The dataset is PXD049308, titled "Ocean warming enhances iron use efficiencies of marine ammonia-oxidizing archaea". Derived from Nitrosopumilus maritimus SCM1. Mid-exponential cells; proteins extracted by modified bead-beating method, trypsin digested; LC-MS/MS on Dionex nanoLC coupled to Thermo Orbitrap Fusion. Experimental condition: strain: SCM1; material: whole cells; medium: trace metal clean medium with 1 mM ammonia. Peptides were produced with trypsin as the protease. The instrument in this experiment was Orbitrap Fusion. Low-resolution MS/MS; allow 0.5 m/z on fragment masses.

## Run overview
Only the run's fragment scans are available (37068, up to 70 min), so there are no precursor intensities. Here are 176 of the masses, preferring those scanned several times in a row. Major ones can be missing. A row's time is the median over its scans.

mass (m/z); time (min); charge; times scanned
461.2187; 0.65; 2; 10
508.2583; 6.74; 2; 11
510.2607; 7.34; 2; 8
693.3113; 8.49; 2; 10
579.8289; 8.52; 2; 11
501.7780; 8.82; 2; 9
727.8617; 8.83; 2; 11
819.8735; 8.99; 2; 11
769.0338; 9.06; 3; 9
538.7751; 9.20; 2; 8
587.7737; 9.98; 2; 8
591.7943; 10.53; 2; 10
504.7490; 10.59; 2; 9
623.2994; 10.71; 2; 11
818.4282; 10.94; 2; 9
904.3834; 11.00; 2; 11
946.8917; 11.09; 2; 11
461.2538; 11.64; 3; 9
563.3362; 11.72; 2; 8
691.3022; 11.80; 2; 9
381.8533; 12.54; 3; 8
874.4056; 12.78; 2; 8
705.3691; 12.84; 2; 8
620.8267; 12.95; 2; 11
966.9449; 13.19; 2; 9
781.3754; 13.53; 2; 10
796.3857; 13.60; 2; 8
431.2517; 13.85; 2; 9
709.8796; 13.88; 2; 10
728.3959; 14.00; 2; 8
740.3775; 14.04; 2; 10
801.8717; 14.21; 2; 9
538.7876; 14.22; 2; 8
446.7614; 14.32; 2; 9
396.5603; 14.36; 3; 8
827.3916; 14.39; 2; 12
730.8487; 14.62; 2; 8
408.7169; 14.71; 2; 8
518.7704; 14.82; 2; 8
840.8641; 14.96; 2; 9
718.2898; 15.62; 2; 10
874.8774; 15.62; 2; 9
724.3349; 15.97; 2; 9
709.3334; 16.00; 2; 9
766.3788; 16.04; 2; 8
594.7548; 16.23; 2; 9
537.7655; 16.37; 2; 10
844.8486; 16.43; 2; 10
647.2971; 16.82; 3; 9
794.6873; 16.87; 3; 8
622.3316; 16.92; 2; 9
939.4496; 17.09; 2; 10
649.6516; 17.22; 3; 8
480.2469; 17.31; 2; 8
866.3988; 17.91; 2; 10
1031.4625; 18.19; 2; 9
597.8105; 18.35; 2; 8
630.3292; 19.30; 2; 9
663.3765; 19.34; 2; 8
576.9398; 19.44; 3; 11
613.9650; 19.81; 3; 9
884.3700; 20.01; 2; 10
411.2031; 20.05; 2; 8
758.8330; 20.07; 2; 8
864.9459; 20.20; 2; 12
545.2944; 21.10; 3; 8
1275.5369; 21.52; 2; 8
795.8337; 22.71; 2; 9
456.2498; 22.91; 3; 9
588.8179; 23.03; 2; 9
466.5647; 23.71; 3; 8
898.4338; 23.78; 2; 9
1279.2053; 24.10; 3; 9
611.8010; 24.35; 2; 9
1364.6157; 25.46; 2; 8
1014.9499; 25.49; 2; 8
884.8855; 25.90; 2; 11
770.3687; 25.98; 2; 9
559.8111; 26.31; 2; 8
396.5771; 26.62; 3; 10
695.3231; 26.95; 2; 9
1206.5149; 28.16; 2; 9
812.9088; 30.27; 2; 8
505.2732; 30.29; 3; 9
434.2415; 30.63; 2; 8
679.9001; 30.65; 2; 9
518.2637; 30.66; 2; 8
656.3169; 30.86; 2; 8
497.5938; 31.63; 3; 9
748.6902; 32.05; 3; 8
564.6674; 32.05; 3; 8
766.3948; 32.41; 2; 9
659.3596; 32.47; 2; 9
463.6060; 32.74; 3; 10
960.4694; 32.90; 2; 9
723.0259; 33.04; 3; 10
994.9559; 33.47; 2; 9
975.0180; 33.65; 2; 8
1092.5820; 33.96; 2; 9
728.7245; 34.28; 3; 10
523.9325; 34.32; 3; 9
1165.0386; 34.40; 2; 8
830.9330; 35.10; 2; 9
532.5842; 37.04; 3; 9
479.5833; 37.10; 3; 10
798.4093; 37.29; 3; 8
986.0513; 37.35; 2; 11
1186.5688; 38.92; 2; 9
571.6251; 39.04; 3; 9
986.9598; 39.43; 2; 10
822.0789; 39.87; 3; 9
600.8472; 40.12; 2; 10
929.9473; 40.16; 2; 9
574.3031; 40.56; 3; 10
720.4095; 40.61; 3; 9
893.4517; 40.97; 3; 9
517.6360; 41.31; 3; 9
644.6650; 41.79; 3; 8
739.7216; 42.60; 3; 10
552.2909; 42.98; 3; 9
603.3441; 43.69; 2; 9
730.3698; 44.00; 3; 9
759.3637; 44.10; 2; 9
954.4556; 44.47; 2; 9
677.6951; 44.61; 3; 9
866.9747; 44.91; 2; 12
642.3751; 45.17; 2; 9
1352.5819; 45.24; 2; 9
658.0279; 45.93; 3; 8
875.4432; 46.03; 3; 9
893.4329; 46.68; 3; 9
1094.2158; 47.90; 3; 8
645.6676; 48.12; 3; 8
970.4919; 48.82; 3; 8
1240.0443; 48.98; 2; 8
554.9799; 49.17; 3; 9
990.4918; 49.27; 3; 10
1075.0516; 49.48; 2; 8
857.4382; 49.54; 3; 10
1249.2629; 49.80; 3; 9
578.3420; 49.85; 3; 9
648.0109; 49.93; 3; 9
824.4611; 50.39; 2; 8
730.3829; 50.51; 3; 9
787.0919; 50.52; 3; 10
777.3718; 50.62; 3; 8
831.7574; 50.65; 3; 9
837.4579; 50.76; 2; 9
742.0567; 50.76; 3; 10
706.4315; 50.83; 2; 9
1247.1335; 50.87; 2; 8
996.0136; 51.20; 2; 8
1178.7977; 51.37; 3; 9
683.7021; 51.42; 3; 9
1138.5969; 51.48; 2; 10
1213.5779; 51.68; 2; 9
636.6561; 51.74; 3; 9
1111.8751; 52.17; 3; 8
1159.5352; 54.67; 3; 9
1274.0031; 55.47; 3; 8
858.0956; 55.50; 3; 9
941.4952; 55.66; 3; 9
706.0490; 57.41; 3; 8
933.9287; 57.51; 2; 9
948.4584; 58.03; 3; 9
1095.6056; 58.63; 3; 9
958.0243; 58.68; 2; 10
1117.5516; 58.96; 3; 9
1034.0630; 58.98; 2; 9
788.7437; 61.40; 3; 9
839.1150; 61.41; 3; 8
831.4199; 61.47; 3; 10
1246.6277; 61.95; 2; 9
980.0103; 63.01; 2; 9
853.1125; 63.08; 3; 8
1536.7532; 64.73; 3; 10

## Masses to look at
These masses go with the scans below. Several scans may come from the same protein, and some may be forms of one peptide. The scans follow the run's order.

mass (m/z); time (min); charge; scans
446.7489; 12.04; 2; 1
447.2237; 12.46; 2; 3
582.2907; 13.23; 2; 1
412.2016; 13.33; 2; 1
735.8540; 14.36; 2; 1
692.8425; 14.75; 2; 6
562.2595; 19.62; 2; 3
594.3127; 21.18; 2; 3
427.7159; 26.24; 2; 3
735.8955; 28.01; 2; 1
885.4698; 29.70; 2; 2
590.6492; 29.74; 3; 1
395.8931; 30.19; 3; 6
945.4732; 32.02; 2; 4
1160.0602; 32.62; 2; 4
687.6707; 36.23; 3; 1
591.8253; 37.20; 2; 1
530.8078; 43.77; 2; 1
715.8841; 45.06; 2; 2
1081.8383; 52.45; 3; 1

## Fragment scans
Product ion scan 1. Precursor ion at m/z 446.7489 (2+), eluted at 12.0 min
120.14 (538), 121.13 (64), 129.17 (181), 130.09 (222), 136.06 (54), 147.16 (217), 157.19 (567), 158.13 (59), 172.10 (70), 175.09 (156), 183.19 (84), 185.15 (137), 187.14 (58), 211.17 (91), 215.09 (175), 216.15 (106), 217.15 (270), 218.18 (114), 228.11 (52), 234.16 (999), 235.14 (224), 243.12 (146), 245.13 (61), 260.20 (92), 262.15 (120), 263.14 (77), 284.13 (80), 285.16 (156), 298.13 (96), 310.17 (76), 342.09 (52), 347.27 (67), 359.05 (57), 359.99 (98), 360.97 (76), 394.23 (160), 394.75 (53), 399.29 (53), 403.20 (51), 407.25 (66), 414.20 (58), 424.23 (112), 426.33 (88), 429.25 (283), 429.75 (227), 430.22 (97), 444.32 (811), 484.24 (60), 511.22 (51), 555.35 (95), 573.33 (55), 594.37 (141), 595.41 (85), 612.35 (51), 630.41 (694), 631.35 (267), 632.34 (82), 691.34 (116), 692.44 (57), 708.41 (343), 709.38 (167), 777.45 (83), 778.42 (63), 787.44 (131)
Peptide call: ALNGLNYK (prob. 99%)
Assigned peaks: [(129.17, "y1-H2O"), (130.09, "y1-NH3"), (136.06, "imm(Y)"), (147.16, "y1"), (157.19, "a2"), (185.15, "b2"), (310.17, "y2"), (407.25, "y3-NH3"), (424.23, "y3"), (594.37, "y5"), (691.34, "y6-NH3"), (692.44, "y6-NH3 M+1"), (708.41, "y6"), (709.38, "y6 M+1")]

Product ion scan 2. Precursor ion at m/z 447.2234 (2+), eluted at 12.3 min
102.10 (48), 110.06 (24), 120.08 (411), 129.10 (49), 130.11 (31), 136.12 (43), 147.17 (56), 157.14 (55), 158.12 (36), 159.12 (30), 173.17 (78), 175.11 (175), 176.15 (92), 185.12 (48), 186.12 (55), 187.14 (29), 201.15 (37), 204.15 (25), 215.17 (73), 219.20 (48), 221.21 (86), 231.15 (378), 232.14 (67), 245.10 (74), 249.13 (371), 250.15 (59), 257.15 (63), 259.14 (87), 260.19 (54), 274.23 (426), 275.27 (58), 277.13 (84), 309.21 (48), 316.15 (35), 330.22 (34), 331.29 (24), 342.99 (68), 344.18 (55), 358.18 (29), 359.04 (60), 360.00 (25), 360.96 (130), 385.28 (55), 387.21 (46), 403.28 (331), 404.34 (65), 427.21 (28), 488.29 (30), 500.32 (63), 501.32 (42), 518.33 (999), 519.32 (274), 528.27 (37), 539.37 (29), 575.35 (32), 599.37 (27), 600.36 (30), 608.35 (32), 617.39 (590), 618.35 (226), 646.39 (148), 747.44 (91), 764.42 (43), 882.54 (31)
Peptide call: EFVDEVR (prob. 99%)
Assigned peaks: [(102.10, "a1"), (120.08, "imm(F)"), (157.14, "y1-H2O"), (175.11, "y1"), (249.13, "a2"), (257.15, "y2-NH3"), (259.14, "b2-H2O"), (274.23, "y2"), (277.13, "b2"), (309.21, "y5^2+"), (358.18, "b3-H2O"), (385.28, "y3-H2O"), (403.28, "y3"), (404.34, "y3 M+1"), (500.32, "y4-H2O"), (518.33, "y4"), (519.32, "y4 M+1"), (599.37, "y5-H2O"), (600.36, "y5-NH3"), (617.39, "y5"), (618.35, "y5 M+1"), (747.44, "y6-NH3"), (764.42, "y6")]

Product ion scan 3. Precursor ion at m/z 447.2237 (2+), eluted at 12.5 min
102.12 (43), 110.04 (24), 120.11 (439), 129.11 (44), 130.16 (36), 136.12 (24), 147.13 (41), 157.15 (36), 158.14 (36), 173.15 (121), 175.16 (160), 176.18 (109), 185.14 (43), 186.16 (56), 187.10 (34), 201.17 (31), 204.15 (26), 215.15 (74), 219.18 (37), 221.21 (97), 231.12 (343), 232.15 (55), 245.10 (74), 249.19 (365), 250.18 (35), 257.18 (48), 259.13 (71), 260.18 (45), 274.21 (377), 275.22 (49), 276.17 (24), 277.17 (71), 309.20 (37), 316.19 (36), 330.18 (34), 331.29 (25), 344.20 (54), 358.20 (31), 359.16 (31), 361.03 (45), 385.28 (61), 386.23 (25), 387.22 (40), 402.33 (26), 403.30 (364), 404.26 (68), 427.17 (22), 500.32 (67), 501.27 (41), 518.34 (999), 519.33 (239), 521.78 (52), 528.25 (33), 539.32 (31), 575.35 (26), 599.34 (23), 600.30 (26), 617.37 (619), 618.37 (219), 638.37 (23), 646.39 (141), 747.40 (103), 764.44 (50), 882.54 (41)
Same precursor as scan 2 and at about the same time. Shared peaks include that scan's b2, y1, y2, y3, y4, y5 and y6.
Peptide call: EFVDEVR (prob. 99%)
Assigned peaks: [(102.12, "a1"), (120.11, "imm(F)"), (157.15, "y1-H2O"), (158.14, "y1-NH3"), (175.16, "y1"), (249.19, "a2"), (257.18, "y2-NH3"), (259.13, "b2-H2O"), (274.21, "y2"), (277.17, "b2"), (358.20, "b3-H2O"), (385.28, "y3-H2O"), (403.30, "y3"), (404.26, "y3 M+1"), (500.32, "y4-H2O"), (518.34, "y4"), (519.33, "y4 M+1"), (599.34, "y5-H2O"), (600.30, "y5-NH3"), (617.37, "y5"), (618.37, "y5 M+1"), (747.40, "y6-NH3"), (764.44, "y6")]

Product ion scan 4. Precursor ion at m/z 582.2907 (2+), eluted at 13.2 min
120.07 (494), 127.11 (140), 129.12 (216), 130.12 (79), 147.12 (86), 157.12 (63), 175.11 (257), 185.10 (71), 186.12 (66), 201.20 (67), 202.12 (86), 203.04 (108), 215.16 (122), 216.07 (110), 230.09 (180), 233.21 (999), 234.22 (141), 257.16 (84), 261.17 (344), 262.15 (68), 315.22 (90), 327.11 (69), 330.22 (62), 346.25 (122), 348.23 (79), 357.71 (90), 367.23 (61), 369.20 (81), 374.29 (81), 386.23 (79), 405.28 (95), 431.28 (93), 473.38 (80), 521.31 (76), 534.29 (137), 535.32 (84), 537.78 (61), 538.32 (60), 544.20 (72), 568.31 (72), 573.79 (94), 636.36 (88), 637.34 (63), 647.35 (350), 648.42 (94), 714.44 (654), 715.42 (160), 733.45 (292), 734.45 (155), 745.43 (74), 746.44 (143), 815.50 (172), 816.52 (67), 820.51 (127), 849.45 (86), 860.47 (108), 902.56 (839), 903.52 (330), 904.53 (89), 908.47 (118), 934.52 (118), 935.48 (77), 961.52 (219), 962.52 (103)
Peptide call: NDNSPYVNLK (prob. 90%)
Assigned peaks: [(129.12, "y1-H2O"), (147.12, "y1"), (202.12, "a2"), (230.09, "b2"), (327.11, "b3-NH3"), (367.23, "y6^2+"), (374.29, "y3"), (431.28, "b4"), (473.38, "y4"), (636.36, "y5"), (733.45, "y6"), (734.45, "y6 M+1"), (820.51, "y7"), (934.52, "y8"), (935.48, "y8 M+1")]

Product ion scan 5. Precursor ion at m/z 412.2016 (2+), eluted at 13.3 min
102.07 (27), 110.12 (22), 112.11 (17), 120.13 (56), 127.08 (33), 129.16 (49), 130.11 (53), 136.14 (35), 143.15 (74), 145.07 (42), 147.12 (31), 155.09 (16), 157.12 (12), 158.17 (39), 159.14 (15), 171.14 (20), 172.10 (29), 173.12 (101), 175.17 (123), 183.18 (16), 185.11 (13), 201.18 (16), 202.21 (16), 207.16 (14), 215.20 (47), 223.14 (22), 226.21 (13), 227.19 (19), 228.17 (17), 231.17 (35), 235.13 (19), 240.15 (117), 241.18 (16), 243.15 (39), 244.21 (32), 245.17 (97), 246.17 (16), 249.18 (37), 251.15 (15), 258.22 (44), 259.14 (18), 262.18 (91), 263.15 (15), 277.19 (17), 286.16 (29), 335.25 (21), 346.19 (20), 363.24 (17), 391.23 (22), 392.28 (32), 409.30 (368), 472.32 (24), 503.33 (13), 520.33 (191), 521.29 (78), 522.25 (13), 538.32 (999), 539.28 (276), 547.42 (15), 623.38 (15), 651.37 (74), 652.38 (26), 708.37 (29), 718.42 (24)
Peptide call: DGIEFSR (prob. 99%)
Assigned peaks: [(120.13, "imm(F)"), (145.07, "a2"), (158.17, "y1-NH3"), (173.12, "b2"), (175.17, "y1"), (245.17, "y2-NH3"), (258.22, "a3"), (262.18, "y2"), (286.16, "b3"), (391.23, "y3-H2O"), (392.28, "y3-NH3"), (409.30, "y3"), (520.33, "y4-H2O"), (538.32, "y4"), (539.28, "y4 M+1"), (651.37, "y5"), (652.38, "y5 M+1"), (708.37, "y6")]

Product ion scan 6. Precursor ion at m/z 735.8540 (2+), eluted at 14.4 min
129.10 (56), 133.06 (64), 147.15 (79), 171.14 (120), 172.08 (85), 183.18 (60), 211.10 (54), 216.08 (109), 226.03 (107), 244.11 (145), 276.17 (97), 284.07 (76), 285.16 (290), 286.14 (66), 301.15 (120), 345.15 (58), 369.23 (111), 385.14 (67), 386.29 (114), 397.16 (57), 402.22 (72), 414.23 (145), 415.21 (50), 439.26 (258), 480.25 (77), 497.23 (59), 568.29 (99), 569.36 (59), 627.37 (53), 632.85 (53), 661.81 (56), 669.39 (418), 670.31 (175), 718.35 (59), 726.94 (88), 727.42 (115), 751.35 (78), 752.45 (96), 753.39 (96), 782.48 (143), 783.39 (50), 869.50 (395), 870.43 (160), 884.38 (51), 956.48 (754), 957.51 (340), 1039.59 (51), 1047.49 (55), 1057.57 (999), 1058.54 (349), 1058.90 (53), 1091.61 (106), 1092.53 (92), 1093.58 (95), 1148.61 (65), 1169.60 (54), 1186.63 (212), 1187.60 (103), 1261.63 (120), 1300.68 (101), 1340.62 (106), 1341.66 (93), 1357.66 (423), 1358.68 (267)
Peptide call: IGNETSSITEYEK (prob. 99%)
Assigned peaks: [(129.10, "y1-H2O"), (147.15, "y1"), (171.14, "b2"), (276.17, "y2"), (285.16, "b3"), (386.29, "a4"), (397.16, "b4-NH3"), (414.23, "b4"), (415.21, "b4 M+1"), (439.26, "y3"), (497.23, "b5-H2O"), (568.29, "y4"), (669.39, "y5"), (670.31, "y5 M+1"), (726.94, "p-H2O^2+"), (782.48, "y6"), (783.39, "y6 M+1"), (869.50, "y7"), (870.43, "y7 M+1"), (956.48, "y8"), (957.51, "y8 M+1"), (1039.59, "y9-H2O"), (1057.57, "y9"), (1058.54, "y9 M+1"), (1169.60, "y10-NH3"), (1186.63, "y10"), (1187.60, "y10 M+1"), (1300.68, "y11"), (1340.62, "y12-NH3"), (1341.66, "y12-NH3 M+1"), (1357.66, "y12"), (1358.68, "y12 M+1")]

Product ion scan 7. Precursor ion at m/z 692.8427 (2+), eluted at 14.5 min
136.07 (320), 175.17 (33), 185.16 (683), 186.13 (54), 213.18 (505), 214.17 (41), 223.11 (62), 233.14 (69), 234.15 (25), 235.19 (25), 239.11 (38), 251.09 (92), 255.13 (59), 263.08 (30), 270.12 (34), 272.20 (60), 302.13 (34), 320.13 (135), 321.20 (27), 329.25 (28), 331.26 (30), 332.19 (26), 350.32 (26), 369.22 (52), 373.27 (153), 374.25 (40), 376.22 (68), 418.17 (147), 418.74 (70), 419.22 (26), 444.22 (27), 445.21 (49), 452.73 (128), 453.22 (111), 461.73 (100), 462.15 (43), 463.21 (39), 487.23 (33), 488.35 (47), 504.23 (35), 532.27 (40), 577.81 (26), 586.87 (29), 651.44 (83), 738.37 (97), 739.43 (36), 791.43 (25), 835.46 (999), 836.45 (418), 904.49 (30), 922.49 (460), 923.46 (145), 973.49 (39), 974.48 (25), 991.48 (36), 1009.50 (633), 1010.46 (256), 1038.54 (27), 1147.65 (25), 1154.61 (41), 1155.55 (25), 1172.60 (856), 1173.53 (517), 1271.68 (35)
Peptide call: LVYSSPSYDTPR (prob. 99%)
Assigned peaks: [(136.07, "imm(Y)"), (175.17, "y1"), (185.16, "a2"), (213.18, "b2"), (255.13, "y2-NH3"), (272.20, "y2"), (373.27, "y3"), (374.25, "y3 M+1"), (376.22, "b3"), (418.17, "y7^2+"), (445.21, "b4-H2O"), (452.73, "y8-H2O^2+"), (461.73, "y8^2+"), (488.35, "y4"), (532.27, "b5-H2O"), (586.87, "y10^2+"), (651.44, "y5"), (738.37, "y6"), (739.43, "y6 M+1"), (835.46, "y7"), (836.45, "y7 M+1"), (904.49, "y8-H2O"), (922.49, "y8"), (923.46, "y8 M+1"), (991.48, "y9-H2O"), (1009.50, "y9"), (1010.46, "y9 M+1"), (1154.61, "y10-H2O"), (1172.60, "y10"), (1173.53, "y10 M+1"), (1271.68, "y11")]

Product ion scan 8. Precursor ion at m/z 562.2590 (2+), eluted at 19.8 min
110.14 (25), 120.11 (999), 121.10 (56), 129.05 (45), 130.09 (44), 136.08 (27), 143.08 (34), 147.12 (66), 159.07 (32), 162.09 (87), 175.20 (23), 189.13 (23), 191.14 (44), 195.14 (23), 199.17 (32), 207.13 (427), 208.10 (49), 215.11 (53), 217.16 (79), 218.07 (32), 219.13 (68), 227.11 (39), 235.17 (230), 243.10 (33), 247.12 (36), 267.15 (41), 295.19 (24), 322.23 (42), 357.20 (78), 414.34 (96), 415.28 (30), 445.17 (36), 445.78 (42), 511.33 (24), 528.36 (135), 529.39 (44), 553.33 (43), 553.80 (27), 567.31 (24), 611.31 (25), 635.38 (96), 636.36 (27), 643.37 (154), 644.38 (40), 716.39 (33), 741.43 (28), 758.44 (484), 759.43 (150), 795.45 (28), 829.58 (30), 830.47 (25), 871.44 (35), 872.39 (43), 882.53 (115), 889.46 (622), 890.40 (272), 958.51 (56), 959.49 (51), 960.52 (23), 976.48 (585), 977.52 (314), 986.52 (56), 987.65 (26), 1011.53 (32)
Peptide call: FSMDDNGPLK (prob. 99%)
Assigned peaks: [(147.12, "y1"), (207.13, "a2"), (217.16, "b2-H2O"), (235.17, "b2"), (322.23, "y6^2+"), (357.20, "y3"), (414.34, "y4"), (415.28, "y4 M+1"), (511.33, "y5-NH3"), (528.36, "y5"), (529.39, "y5 M+1"), (553.33, "p-H2O^2+"), (643.37, "y6"), (644.38, "y6 M+1"), (741.43, "y7-NH3"), (758.44, "y7"), (759.43, "y7 M+1"), (871.44, "y8-H2O"), (872.39, "y8-NH3"), (889.46, "y8"), (890.40, "y8 M+1"), (958.51, "y9-H2O"), (976.48, "y9")]

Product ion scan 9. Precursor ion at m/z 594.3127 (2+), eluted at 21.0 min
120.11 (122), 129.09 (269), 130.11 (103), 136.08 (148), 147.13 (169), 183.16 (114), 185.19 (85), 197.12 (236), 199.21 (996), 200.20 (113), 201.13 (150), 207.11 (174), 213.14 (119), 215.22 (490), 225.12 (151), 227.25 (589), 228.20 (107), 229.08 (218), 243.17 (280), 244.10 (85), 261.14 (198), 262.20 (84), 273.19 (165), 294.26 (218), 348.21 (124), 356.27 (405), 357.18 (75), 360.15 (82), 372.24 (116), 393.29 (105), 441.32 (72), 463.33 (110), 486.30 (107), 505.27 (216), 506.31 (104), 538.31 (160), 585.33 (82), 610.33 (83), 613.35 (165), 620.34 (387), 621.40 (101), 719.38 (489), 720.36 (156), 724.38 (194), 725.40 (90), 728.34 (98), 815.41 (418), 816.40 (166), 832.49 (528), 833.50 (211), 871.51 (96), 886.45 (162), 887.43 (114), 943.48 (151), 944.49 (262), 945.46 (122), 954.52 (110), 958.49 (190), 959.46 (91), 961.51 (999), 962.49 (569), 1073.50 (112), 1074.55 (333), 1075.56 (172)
Peptide call: ILELVDDENK (prob. 99%)
Assigned peaks: [(129.09, "y1-H2O"), (147.13, "y1"), (199.21, "a2"), (227.25, "b2"), (243.17, "y2-H2O"), (261.14, "y2"), (356.27, "b3"), (357.18, "b3 M+1"), (372.24, "y3-H2O"), (441.32, "a4"), (505.27, "y4"), (585.33, "p-H2O^2+"), (620.34, "y5"), (621.40, "y5 M+1"), (719.38, "y6"), (720.36, "y6 M+1"), (815.41, "y7-NH3"), (816.40, "y7-NH3 M+1"), (832.49, "y7"), (833.50, "y7 M+1"), (943.48, "y8-H2O"), (944.49, "y8-NH3"), (945.46, "y8-NH3 M+1"), (961.51, "y8"), (962.49, "y8 M+1"), (1074.55, "y9"), (1075.56, "y9 M+1")]

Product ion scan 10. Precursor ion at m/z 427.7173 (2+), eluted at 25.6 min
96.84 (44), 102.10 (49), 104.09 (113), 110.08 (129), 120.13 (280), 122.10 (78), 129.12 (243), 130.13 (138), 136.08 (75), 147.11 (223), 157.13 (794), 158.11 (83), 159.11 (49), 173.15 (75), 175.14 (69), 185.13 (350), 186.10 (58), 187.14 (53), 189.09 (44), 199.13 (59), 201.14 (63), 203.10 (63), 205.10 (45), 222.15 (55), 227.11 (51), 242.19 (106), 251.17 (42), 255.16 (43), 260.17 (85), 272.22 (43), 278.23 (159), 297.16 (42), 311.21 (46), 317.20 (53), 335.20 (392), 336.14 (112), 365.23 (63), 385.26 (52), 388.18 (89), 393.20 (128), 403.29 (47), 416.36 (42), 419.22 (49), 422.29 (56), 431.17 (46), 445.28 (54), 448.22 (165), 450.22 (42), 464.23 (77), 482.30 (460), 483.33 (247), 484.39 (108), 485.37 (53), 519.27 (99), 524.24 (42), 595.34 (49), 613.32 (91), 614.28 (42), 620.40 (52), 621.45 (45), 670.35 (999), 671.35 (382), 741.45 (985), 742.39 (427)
Peptide call: LAGMFGMK (prob. 99%)
Assigned peaks: [(104.09, "imm(M)"), (120.13, "imm(F)"), (129.12, "y1-H2O"), (147.11, "y1"), (157.13, "a2"), (185.13, "b2"), (242.19, "b3"), (260.17, "y2-H2O"), (278.23, "y2"), (317.20, "y3-H2O"), (335.20, "y3"), (464.23, "y4-H2O"), (482.30, "y4"), (595.34, "y5-H2O"), (613.32, "y5"), (614.28, "y5 M+1"), (670.35, "y6"), (671.35, "y6 M+1"), (741.45, "y7"), (742.39, "y7 M+1")]

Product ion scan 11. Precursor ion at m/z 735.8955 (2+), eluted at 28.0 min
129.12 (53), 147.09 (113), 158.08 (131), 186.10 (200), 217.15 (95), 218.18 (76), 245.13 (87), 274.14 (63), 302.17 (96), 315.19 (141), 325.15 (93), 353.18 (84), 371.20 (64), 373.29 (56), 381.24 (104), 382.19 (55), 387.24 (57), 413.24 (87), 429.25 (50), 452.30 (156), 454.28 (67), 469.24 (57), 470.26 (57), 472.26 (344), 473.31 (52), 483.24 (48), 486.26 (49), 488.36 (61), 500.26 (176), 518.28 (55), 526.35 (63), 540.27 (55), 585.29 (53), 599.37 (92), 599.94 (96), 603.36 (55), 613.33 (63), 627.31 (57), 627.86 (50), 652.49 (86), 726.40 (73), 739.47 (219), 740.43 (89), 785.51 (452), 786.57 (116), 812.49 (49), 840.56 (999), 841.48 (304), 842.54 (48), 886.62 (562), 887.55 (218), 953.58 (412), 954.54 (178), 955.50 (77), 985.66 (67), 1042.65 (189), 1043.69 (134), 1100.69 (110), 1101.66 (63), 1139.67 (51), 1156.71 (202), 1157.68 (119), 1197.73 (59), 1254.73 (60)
Peptide call: NAENGVTPSLDIIK (prob. 99%)
Assigned peaks: [(129.12, "y1-H2O"), (147.09, "y1"), (158.08, "a2"), (186.10, "b2"), (315.19, "b3"), (373.29, "y3"), (429.25, "b4"), (469.24, "b5-NH3"), (470.26, "y4-H2O"), (486.26, "b5"), (488.36, "y4"), (585.29, "b6"), (785.51, "y7"), (786.57, "y7 M+1"), (886.62, "y8"), (887.55, "y8 M+1"), (985.66, "y9"), (1042.65, "y10"), (1043.69, "y10 M+1"), (1139.67, "y11-NH3"), (1156.71, "y11"), (1157.68, "y11 M+1")]

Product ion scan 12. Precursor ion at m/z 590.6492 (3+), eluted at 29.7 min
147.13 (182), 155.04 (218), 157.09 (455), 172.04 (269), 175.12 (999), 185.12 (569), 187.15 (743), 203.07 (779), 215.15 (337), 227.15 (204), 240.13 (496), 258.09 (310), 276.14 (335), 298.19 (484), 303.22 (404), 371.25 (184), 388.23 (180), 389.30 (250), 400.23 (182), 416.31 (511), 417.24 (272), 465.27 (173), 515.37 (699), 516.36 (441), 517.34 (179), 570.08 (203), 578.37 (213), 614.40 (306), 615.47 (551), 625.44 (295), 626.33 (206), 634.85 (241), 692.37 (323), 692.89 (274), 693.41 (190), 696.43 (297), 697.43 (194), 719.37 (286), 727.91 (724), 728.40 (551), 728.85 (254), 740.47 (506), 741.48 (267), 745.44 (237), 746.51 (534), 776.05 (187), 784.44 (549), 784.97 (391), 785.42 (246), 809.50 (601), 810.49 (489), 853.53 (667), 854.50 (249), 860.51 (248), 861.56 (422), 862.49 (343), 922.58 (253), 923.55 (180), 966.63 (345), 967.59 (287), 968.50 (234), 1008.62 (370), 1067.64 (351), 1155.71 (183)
Peptide call: TTLADNSTLIDHVIEK (prob. 99%)
Assigned peaks: [(147.13, "y1"), (175.12, "a2"), (185.12, "b2-H2O"), (203.07, "b2"), (276.14, "y2"), (298.19, "b3-H2O"), (389.30, "y3"), (625.44, "y5"), (634.85, "y11^2+"), (692.37, "y12^2+"), (727.91, "y13^2+"), (740.47, "y6"), (741.48, "y6 M+1"), (784.44, "y14^2+"), (853.53, "y7"), (854.50, "y7 M+1"), (966.63, "y8"), (1067.64, "y9")]

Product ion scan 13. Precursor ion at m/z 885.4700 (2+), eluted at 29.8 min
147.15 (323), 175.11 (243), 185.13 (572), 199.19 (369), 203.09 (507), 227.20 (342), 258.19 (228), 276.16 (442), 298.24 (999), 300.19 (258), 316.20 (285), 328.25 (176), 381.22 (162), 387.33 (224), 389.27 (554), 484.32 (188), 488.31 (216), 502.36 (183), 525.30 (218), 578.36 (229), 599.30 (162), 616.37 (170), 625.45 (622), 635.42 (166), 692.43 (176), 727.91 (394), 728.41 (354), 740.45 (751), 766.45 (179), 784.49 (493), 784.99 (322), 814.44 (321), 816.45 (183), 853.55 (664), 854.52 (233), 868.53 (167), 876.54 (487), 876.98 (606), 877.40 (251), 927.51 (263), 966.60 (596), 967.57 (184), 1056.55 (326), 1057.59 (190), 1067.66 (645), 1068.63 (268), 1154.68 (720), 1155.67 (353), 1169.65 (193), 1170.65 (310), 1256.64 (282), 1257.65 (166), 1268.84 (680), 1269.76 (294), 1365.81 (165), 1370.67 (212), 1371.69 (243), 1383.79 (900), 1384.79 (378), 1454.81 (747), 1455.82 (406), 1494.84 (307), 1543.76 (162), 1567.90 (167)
The same neutral mass as scan 12, in a different charge state and at about the same time. Shared peaks include that scan's y5, y6, y7, y8, y9, y12^2+, y13^2+ and y14^2+.
Peptide call: TTLADNSTLIDHVIEK (prob. 99%)
Assigned peaks: [(147.15, "y1"), (175.11, "a2"), (185.13, "b2-H2O"), (203.09, "b2"), (258.19, "y2-H2O"), (276.16, "y2"), (298.24, "b3-H2O"), (316.20, "b3"), (387.33, "b4"), (389.27, "y3"), (484.32, "b5-H2O"), (488.31, "y4"), (502.36, "b5"), (599.30, "b6-NH3"), (616.37, "b6"), (625.45, "y5"), (692.43, "y12^2+"), (727.91, "y13^2+"), (740.45, "y6"), (784.49, "y14^2+"), (853.55, "y7"), (854.52, "y7 M+1"), (876.54, "p-H2O^2+"), (966.60, "y8"), (967.57, "y8 M+1"), (1067.66, "y9"), (1068.63, "y9 M+1"), (1154.68, "y10"), (1155.67, "y10 M+1"), (1268.84, "y11"), (1269.76, "y11 M+1"), (1365.81, "y12-H2O"), (1383.79, "y12"), (1384.79, "y12 M+1"), (1454.81, "y13"), (1455.82, "y13 M+1"), (1494.84, "b14"), (1567.90, "y14")]

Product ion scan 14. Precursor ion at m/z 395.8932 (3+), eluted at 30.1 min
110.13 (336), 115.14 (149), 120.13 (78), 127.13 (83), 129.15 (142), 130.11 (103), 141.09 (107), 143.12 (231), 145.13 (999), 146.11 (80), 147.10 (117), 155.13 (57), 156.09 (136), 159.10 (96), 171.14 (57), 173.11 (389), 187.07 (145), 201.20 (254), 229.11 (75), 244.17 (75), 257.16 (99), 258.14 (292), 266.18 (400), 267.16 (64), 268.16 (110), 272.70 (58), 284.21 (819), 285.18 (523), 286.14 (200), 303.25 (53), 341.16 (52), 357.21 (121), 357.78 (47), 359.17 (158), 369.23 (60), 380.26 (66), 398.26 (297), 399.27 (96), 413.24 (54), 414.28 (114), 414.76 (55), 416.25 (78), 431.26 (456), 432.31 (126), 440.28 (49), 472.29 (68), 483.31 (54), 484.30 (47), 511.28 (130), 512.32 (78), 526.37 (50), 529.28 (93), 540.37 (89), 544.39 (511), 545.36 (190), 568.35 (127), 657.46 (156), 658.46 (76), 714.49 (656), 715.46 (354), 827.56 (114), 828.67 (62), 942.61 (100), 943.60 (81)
Peptide call: TAADLGILFHK (prob. 99%)
Assigned peaks: [(110.13, "imm(H)"), (120.13, "imm(F)"), (129.15, "y1-H2O"), (145.13, "a2"), (147.10, "y1"), (155.13, "b2-H2O"), (173.11, "b2"), (244.17, "b3"), (266.18, "y2-H2O"), (272.70, "y4^2+"), (284.21, "y2"), (341.16, "b4-H2O"), (357.78, "y6^2+"), (359.17, "b4"), (369.23, "b8-H2O^2+"), (413.24, "y3-H2O"), (414.76, "y7^2+"), (431.26, "y3"), (432.31, "y3 M+1"), (472.29, "b5"), (511.28, "b6-H2O or b10-H2O^2+"), (526.37, "y4-H2O"), (529.28, "b6"), (544.39, "y4"), (545.36, "y4 M+1"), (657.46, "y5"), (658.46, "y5 M+1"), (714.49, "y6"), (715.46, "y6 M+1"), (827.56, "y7"), (828.67, "y7 M+1"), (942.61, "y8")]

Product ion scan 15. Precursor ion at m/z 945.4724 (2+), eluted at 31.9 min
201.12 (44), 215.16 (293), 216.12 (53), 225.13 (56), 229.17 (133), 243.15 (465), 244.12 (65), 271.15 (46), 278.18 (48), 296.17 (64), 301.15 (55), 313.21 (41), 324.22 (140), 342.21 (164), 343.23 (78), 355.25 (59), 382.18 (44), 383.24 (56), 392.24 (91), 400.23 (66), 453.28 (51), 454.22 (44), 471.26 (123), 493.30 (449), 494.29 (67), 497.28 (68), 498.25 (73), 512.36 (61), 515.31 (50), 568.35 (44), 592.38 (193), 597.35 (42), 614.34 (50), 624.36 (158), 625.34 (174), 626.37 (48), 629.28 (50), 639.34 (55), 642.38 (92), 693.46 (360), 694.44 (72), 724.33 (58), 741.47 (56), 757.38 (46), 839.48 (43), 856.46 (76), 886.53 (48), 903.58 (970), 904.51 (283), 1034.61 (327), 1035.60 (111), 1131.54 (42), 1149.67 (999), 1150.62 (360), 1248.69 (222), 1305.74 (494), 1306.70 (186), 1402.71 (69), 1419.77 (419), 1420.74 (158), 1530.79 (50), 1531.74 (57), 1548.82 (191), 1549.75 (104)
Peptide call: EIVENGVDMPITVTNMK (prob. 99%)
Assigned peaks: [(215.16, "a2"), (225.13, "b2-H2O"), (243.15, "b2"), (278.18, "y2"), (324.22, "b3-H2O"), (342.21, "b3"), (392.24, "y3"), (453.28, "b4-H2O"), (471.26, "b4"), (493.30, "y4"), (494.29, "y4 M+1"), (568.35, "b5-NH3"), (592.38, "y5"), (614.34, "a6"), (624.36, "b6-H2O"), (625.34, "b6-NH3"), (626.37, "b6-NH3 M+1"), (642.38, "b6"), (693.46, "y6"), (694.44, "y6 M+1"), (724.33, "b7-NH3"), (741.47, "b7"), (839.48, "b8-NH3"), (856.46, "b8"), (886.53, "y8-NH3"), (903.58, "y8"), (904.51, "y8 M+1"), (1034.61, "y9"), (1035.60, "y9 M+1"), (1131.54, "y10-H2O"), (1149.67, "y10"), (1150.62, "y10 M+1"), (1248.69, "y11"), (1305.74, "y12"), (1306.70, "y12 M+1"), (1402.71, "y13-NH3"), (1419.77, "y13"), (1420.74, "y13 M+1"), (1530.79, "y14-H2O"), (1531.74, "y14-NH3"), (1548.82, "y14"), (1549.75, "y14 M+1")]

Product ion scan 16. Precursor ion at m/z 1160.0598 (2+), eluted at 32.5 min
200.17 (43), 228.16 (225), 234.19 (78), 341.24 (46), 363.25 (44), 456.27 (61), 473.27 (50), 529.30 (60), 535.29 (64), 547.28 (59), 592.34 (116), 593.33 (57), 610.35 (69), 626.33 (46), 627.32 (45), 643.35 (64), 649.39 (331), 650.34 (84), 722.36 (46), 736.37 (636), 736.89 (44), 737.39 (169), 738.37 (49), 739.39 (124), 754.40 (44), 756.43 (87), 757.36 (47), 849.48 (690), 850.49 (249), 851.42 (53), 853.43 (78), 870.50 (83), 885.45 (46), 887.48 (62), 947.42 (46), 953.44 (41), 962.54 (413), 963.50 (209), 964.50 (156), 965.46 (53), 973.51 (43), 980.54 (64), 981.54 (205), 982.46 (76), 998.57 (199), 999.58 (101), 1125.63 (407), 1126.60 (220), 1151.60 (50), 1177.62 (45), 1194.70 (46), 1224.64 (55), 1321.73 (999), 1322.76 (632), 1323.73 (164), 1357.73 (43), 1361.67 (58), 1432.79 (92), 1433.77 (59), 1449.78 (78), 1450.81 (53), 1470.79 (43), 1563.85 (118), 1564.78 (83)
Peptide call: LNLDGNENQPVYILSGGGDESK (prob. 99%)
Assigned peaks: [(200.17, "a2"), (228.16, "b2"), (234.19, "y2"), (341.24, "b3"), (363.25, "y3"), (456.27, "b4"), (535.29, "y5"), (592.34, "y6"), (593.33, "y6 M+1"), (610.35, "b6-NH3"), (649.39, "y7"), (650.34, "y7 M+1"), (736.37, "y8"), (739.39, "b7-NH3"), (756.43, "b7"), (757.36, "b7 M+1"), (849.48, "y9"), (850.49, "y9 M+1"), (853.43, "b8-NH3"), (870.50, "b8"), (962.54, "y10"), (963.50, "y10 M+1"), (980.54, "b9-H2O"), (981.54, "b9-NH3"), (982.46, "b9-NH3 M+1"), (998.57, "b9"), (999.58, "b9 M+1"), (1125.63, "y11"), (1126.60, "y11 M+1"), (1177.62, "b11-NH3"), (1194.70, "b11"), (1224.64, "y12"), (1321.73, "y13"), (1322.76, "y13 M+1"), (1357.73, "b12"), (1432.79, "y14-NH3"), (1433.77, "y14-NH3 M+1"), (1449.78, "y14"), (1450.81, "y14 M+1"), (1470.79, "b13"), (1563.85, "y15"), (1564.78, "y15 M+1")]

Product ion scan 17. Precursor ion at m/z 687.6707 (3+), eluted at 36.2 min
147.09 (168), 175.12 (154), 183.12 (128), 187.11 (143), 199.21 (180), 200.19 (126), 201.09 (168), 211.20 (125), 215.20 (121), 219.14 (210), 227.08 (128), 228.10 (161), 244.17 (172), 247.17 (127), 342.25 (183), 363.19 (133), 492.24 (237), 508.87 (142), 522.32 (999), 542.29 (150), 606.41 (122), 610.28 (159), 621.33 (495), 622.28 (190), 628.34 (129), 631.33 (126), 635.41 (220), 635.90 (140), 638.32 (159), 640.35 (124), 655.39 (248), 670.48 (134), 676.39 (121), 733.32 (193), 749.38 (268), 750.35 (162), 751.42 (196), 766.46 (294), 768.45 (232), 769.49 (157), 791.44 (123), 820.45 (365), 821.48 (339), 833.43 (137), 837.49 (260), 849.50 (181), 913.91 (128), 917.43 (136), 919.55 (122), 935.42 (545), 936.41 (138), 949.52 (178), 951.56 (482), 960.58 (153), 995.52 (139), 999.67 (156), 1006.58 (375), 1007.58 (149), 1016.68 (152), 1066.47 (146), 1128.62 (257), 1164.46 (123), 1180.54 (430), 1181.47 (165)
Peptide call: IGEAGLNILNMDAQEETSR (prob. 99%)
Assigned peaks: [(175.12, "y1"), (244.17, "y2-H2O"), (363.19, "y3"), (492.24, "y4"), (621.33, "y5"), (622.28, "y5 M+1"), (638.32, "b7-NH3 or y11-H2O^2+"), (655.39, "b7"), (749.38, "y6"), (750.35, "y6 M+1"), (751.42, "b8-NH3"), (768.45, "b8"), (820.45, "y7"), (917.43, "y8-H2O"), (935.42, "y8"), (936.41, "y8 M+1"), (995.52, "b10"), (1066.47, "y9"), (1180.54, "y10"), (1181.47, "y10 M+1")]

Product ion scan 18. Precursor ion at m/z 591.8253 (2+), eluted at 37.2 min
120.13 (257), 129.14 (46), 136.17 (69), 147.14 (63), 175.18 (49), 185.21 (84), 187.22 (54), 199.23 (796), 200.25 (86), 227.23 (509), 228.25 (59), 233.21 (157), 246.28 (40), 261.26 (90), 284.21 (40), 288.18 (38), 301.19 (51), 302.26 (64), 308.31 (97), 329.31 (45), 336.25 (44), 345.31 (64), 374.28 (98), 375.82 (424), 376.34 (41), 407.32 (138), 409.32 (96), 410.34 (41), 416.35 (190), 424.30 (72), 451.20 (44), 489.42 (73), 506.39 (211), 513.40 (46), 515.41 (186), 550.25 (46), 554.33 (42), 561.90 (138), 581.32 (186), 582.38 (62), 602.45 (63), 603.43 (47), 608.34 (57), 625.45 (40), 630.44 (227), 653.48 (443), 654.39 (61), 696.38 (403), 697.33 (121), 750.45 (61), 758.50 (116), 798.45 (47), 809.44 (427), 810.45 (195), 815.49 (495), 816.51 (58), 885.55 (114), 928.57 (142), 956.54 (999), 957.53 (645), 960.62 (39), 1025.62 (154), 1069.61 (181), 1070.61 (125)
Peptide call: ILFLDGDYVK (prob. 99%)
Assigned peaks: [(120.13, "imm(F)"), (129.14, "y1-H2O"), (136.17, "imm(Y)"), (147.14, "y1"), (199.23, "a2"), (227.23, "b2"), (246.28, "y2"), (374.28, "b3"), (409.32, "y3"), (506.39, "y4-H2O"), (581.32, "y5"), (582.38, "y5 M+1"), (602.45, "b5"), (696.38, "y6"), (697.33, "y6 M+1"), (809.44, "y7"), (810.45, "y7 M+1"), (956.54, "y8"), (957.53, "y8 M+1"), (1069.61, "y9"), (1070.61, "y9 M+1")]

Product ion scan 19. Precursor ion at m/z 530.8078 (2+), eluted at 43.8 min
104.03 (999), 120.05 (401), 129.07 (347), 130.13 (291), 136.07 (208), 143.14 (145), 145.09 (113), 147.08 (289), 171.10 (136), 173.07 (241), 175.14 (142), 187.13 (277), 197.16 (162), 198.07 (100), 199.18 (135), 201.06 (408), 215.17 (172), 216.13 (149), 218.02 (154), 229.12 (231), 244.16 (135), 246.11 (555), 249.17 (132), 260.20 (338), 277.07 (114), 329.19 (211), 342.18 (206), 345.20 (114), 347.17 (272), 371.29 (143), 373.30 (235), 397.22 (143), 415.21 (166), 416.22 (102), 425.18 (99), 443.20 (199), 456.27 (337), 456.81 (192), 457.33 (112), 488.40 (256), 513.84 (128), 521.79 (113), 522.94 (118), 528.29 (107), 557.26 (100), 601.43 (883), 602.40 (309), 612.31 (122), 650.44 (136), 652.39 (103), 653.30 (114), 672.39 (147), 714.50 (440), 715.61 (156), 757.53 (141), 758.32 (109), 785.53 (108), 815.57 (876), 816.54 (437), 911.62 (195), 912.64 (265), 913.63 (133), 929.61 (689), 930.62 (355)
Peptide call: MNTLLDILK (prob. 99%)
Assigned peaks: [(129.07, "y1-H2O"), (147.08, "y1"), (218.02, "a2"), (229.12, "b2-NH3"), (246.11, "b2"), (260.20, "y2"), (329.19, "b3-H2O"), (347.17, "b3"), (373.30, "y3"), (443.20, "b4-NH3"), (488.40, "y4"), (521.79, "p-H2O^2+"), (601.43, "y5"), (602.40, "y5 M+1"), (714.50, "y6"), (715.61, "y6 M+1"), (815.57, "y7"), (816.54, "y7 M+1"), (911.62, "y8-H2O"), (929.61, "y8"), (930.62, "y8 M+1")]

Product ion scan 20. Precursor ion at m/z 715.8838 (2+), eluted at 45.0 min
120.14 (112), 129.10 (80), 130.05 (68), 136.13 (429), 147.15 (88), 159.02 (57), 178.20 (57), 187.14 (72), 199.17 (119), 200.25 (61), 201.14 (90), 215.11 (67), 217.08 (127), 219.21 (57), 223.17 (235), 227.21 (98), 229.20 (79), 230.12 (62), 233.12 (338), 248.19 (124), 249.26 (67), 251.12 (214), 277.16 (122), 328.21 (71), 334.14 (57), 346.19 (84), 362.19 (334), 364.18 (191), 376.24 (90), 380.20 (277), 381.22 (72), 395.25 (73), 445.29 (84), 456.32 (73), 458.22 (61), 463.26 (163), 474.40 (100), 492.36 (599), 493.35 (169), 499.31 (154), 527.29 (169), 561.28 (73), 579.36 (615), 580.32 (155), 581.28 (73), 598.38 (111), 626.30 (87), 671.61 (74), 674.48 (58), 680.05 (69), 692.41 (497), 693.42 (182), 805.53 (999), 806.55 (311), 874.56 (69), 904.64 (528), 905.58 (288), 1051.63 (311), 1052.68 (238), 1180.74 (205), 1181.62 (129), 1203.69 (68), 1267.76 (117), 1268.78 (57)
Peptide call: YSEFVILSPFTK (prob. 99%)
Assigned peaks: [(120.14, "imm(F)"), (129.10, "y1-H2O"), (147.15, "y1"), (223.17, "a2"), (233.12, "b2-H2O"), (248.19, "y2"), (251.12, "b2"), (362.19, "b3-H2O"), (380.20, "b3"), (381.22, "b3 M+1"), (395.25, "y3"), (474.40, "y4-H2O"), (492.36, "y4"), (493.35, "y4 M+1"), (499.31, "a4"), (527.29, "b4"), (561.28, "y5-H2O"), (579.36, "y5"), (580.32, "y5 M+1"), (598.38, "a5"), (626.30, "b5"), (674.48, "y6-H2O"), (692.41, "y6"), (693.42, "y6 M+1"), (805.53, "y7"), (806.55, "y7 M+1"), (904.64, "y8"), (905.58, "y8 M+1"), (1051.63, "y9"), (1052.68, "y9 M+1"), (1180.74, "y10"), (1181.62, "y10 M+1"), (1267.76, "y11"), (1268.78, "y11 M+1")]

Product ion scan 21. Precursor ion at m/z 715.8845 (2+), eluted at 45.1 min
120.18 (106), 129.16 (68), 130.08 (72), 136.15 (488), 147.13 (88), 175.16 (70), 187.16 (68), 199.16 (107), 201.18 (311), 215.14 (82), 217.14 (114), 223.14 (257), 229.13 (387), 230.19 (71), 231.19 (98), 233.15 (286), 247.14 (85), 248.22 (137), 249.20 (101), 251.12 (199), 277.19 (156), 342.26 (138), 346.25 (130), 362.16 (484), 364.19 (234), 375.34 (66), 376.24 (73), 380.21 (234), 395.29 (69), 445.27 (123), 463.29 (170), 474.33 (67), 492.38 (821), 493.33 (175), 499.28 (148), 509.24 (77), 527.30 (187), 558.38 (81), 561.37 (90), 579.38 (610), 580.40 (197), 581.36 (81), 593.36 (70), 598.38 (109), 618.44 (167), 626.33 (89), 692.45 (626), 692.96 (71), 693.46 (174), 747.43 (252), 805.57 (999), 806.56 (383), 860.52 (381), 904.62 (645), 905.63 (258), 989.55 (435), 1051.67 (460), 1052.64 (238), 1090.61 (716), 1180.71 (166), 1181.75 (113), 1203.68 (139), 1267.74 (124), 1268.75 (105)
The same precursor as scan 20 and at about the same time. The peaks in common include that scan's y4, y5, y6, y7, y8, y9, y10 and y11.
Peptide call: YSEFVILSPFTK (prob. 99%)
Assigned peaks: [(120.18, "imm(F)"), (129.16, "y1-H2O"), (130.08, "y1-NH3"), (147.13, "y1"), (223.14, "a2"), (231.19, "y2-NH3"), (233.15, "b2-H2O"), (248.22, "y2"), (251.12, "b2"), (362.16, "b3-H2O"), (380.21, "b3"), (395.29, "y3"), (474.33, "y4-H2O"), (492.38, "y4"), (493.33, "y4 M+1"), (499.28, "a4"), (509.24, "b4-H2O"), (527.30, "b4"), (561.37, "y5-H2O"), (579.38, "y5"), (580.40, "y5 M+1"), (598.38, "a5"), (626.33, "b5"), (692.45, "y6"), (805.57, "y7"), (806.56, "y7 M+1"), (904.62, "y8"), (905.63, "y8 M+1"), (1051.67, "y9"), (1052.64, "y9 M+1"), (1180.71, "y10"), (1181.75, "y10 M+1"), (1267.74, "y11"), (1268.75, "y11 M+1")]

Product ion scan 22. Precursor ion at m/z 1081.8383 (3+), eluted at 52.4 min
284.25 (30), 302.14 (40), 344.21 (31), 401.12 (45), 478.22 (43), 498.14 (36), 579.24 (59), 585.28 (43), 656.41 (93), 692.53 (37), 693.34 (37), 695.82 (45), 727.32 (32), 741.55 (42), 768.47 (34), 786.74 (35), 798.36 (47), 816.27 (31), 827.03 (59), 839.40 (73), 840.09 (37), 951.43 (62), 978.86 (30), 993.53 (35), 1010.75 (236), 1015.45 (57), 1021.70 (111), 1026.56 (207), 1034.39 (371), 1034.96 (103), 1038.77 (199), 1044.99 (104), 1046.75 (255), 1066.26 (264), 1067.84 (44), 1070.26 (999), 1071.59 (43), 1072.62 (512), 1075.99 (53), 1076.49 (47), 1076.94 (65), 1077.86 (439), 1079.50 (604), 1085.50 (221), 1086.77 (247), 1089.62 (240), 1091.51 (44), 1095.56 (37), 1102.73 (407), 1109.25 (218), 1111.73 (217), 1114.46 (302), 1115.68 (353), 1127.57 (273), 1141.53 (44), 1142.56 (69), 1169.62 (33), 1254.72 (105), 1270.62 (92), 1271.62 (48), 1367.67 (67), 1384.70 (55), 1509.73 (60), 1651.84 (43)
Peptide call: AETVDFEDWPIITDNNIESTNFLTSESR (prob. 90%)
Assigned peaks: [(284.25, "b3-H2O"), (302.14, "b3"), (401.12, "b4"), (478.22, "y4"), (498.14, "b5-H2O"), (579.24, "y5"), (839.40, "y7"), (1086.77, "b19-H2O^2+"), (1095.56, "b19^2+"), (1141.53, "y10"), (1270.62, "y11"), (1271.62, "y11 M+1")]

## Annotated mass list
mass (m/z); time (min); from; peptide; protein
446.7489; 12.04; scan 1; ALNGLNYK; 4'-phosphopantetheinyl transferase (A9A1R7)
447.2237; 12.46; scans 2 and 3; EFVDEVR; Aspartate/glutamate/uridylate kinase (A9A1W8)
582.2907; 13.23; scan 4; NDNSPYVNLK; 4'-phosphopantetheinyl transferase (A9A1R7)
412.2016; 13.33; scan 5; DGIEFSR; Aspartate/glutamate/uridylate kinase (A9A1W8)
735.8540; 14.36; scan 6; IGNETSSITEYEK; Roadblock/LAMTOR2 domain-containing protein (A9A356)
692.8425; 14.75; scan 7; LVYSSPSYDTPR; dolichyl-phosphooligosaccharide-protein glycotransferase (A9A114)
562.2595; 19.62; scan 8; FSMDDNGPLK; dolichyl-phosphooligosaccharide-protein glycotransferase (A9A114)
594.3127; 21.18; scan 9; ILELVDDENK; Aspartate/glutamate/uridylate kinase (A9A1W8)
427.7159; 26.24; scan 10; LAGMFGMK; Aspartate/glutamate/uridylate kinase (A9A1W8)
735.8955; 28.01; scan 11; NAENGVTPSLDIIK; Aspartate/glutamate/uridylate kinase (A9A1W8)
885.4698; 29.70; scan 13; TTLADNSTLIDHVIEK; dolichyl-phosphooligosaccharide-protein glycotransferase (A9A114)
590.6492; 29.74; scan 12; TTLADNSTLIDHVIEK; dolichyl-phosphooligosaccharide-protein glycotransferase (A9A114)
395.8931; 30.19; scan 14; TAADLGILFHK; Aspartate/glutamate/uridylate kinase (A9A1W8)
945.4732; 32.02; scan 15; EIVENGVDMPITVTNMK; Aspartate/glutamate/uridylate kinase (A9A1W8)
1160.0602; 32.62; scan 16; LNLDGNENQPVYILSGGGDESK; dolichyl-phosphooligosaccharide-protein glycotransferase (A9A114)
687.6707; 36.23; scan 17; IGEAGLNILNMDAQEETSR; Aspartate/glutamate/uridylate kinase (A9A1W8)
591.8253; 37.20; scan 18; ILFLDGDYVK; Aspartate/glutamate/uridylate kinase (A9A1W8)
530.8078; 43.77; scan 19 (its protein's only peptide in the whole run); MNTLLDILK; Response regulator receiver protein (A9A573) (rests on one peptide)
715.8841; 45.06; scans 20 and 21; YSEFVILSPFTK; Aspartate/glutamate/uridylate kinase (A9A1W8)
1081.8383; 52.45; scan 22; AETVDFEDWPIITDNNIESTNFLTSESR; Aspartate/glutamate/uridylate kinase (A9A1W8)

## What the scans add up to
- Scans 1 and 4: 2 peptides of 4'-phosphopantetheinyl transferase (Nmar_0138, A9A1R7). These scans cover residues 59-66 and 79-88 of its 115 residues.
- Scans 2, 3, 5, 9, 10, 11, 14, 15, 17, 18, 20, 21 and 22: 11 peptides of Aspartate/glutamate/uridylate kinase (Nmar_0193, A9A1W8). These scans cover residues 65-78, 84-93, 119-125, 152-179, 220-230, 269-276, 285-301, 353-381 and 424-442 of its 471 residues.
- Scans 7, 8, 12, 13 and 16: 4 peptides of dolichyl-phosphooligosaccharide-protein glycotransferase (Nmar_0075, A9A114). These scans cover residues 532-547, 580-601 and 671-692 of its 712 residues.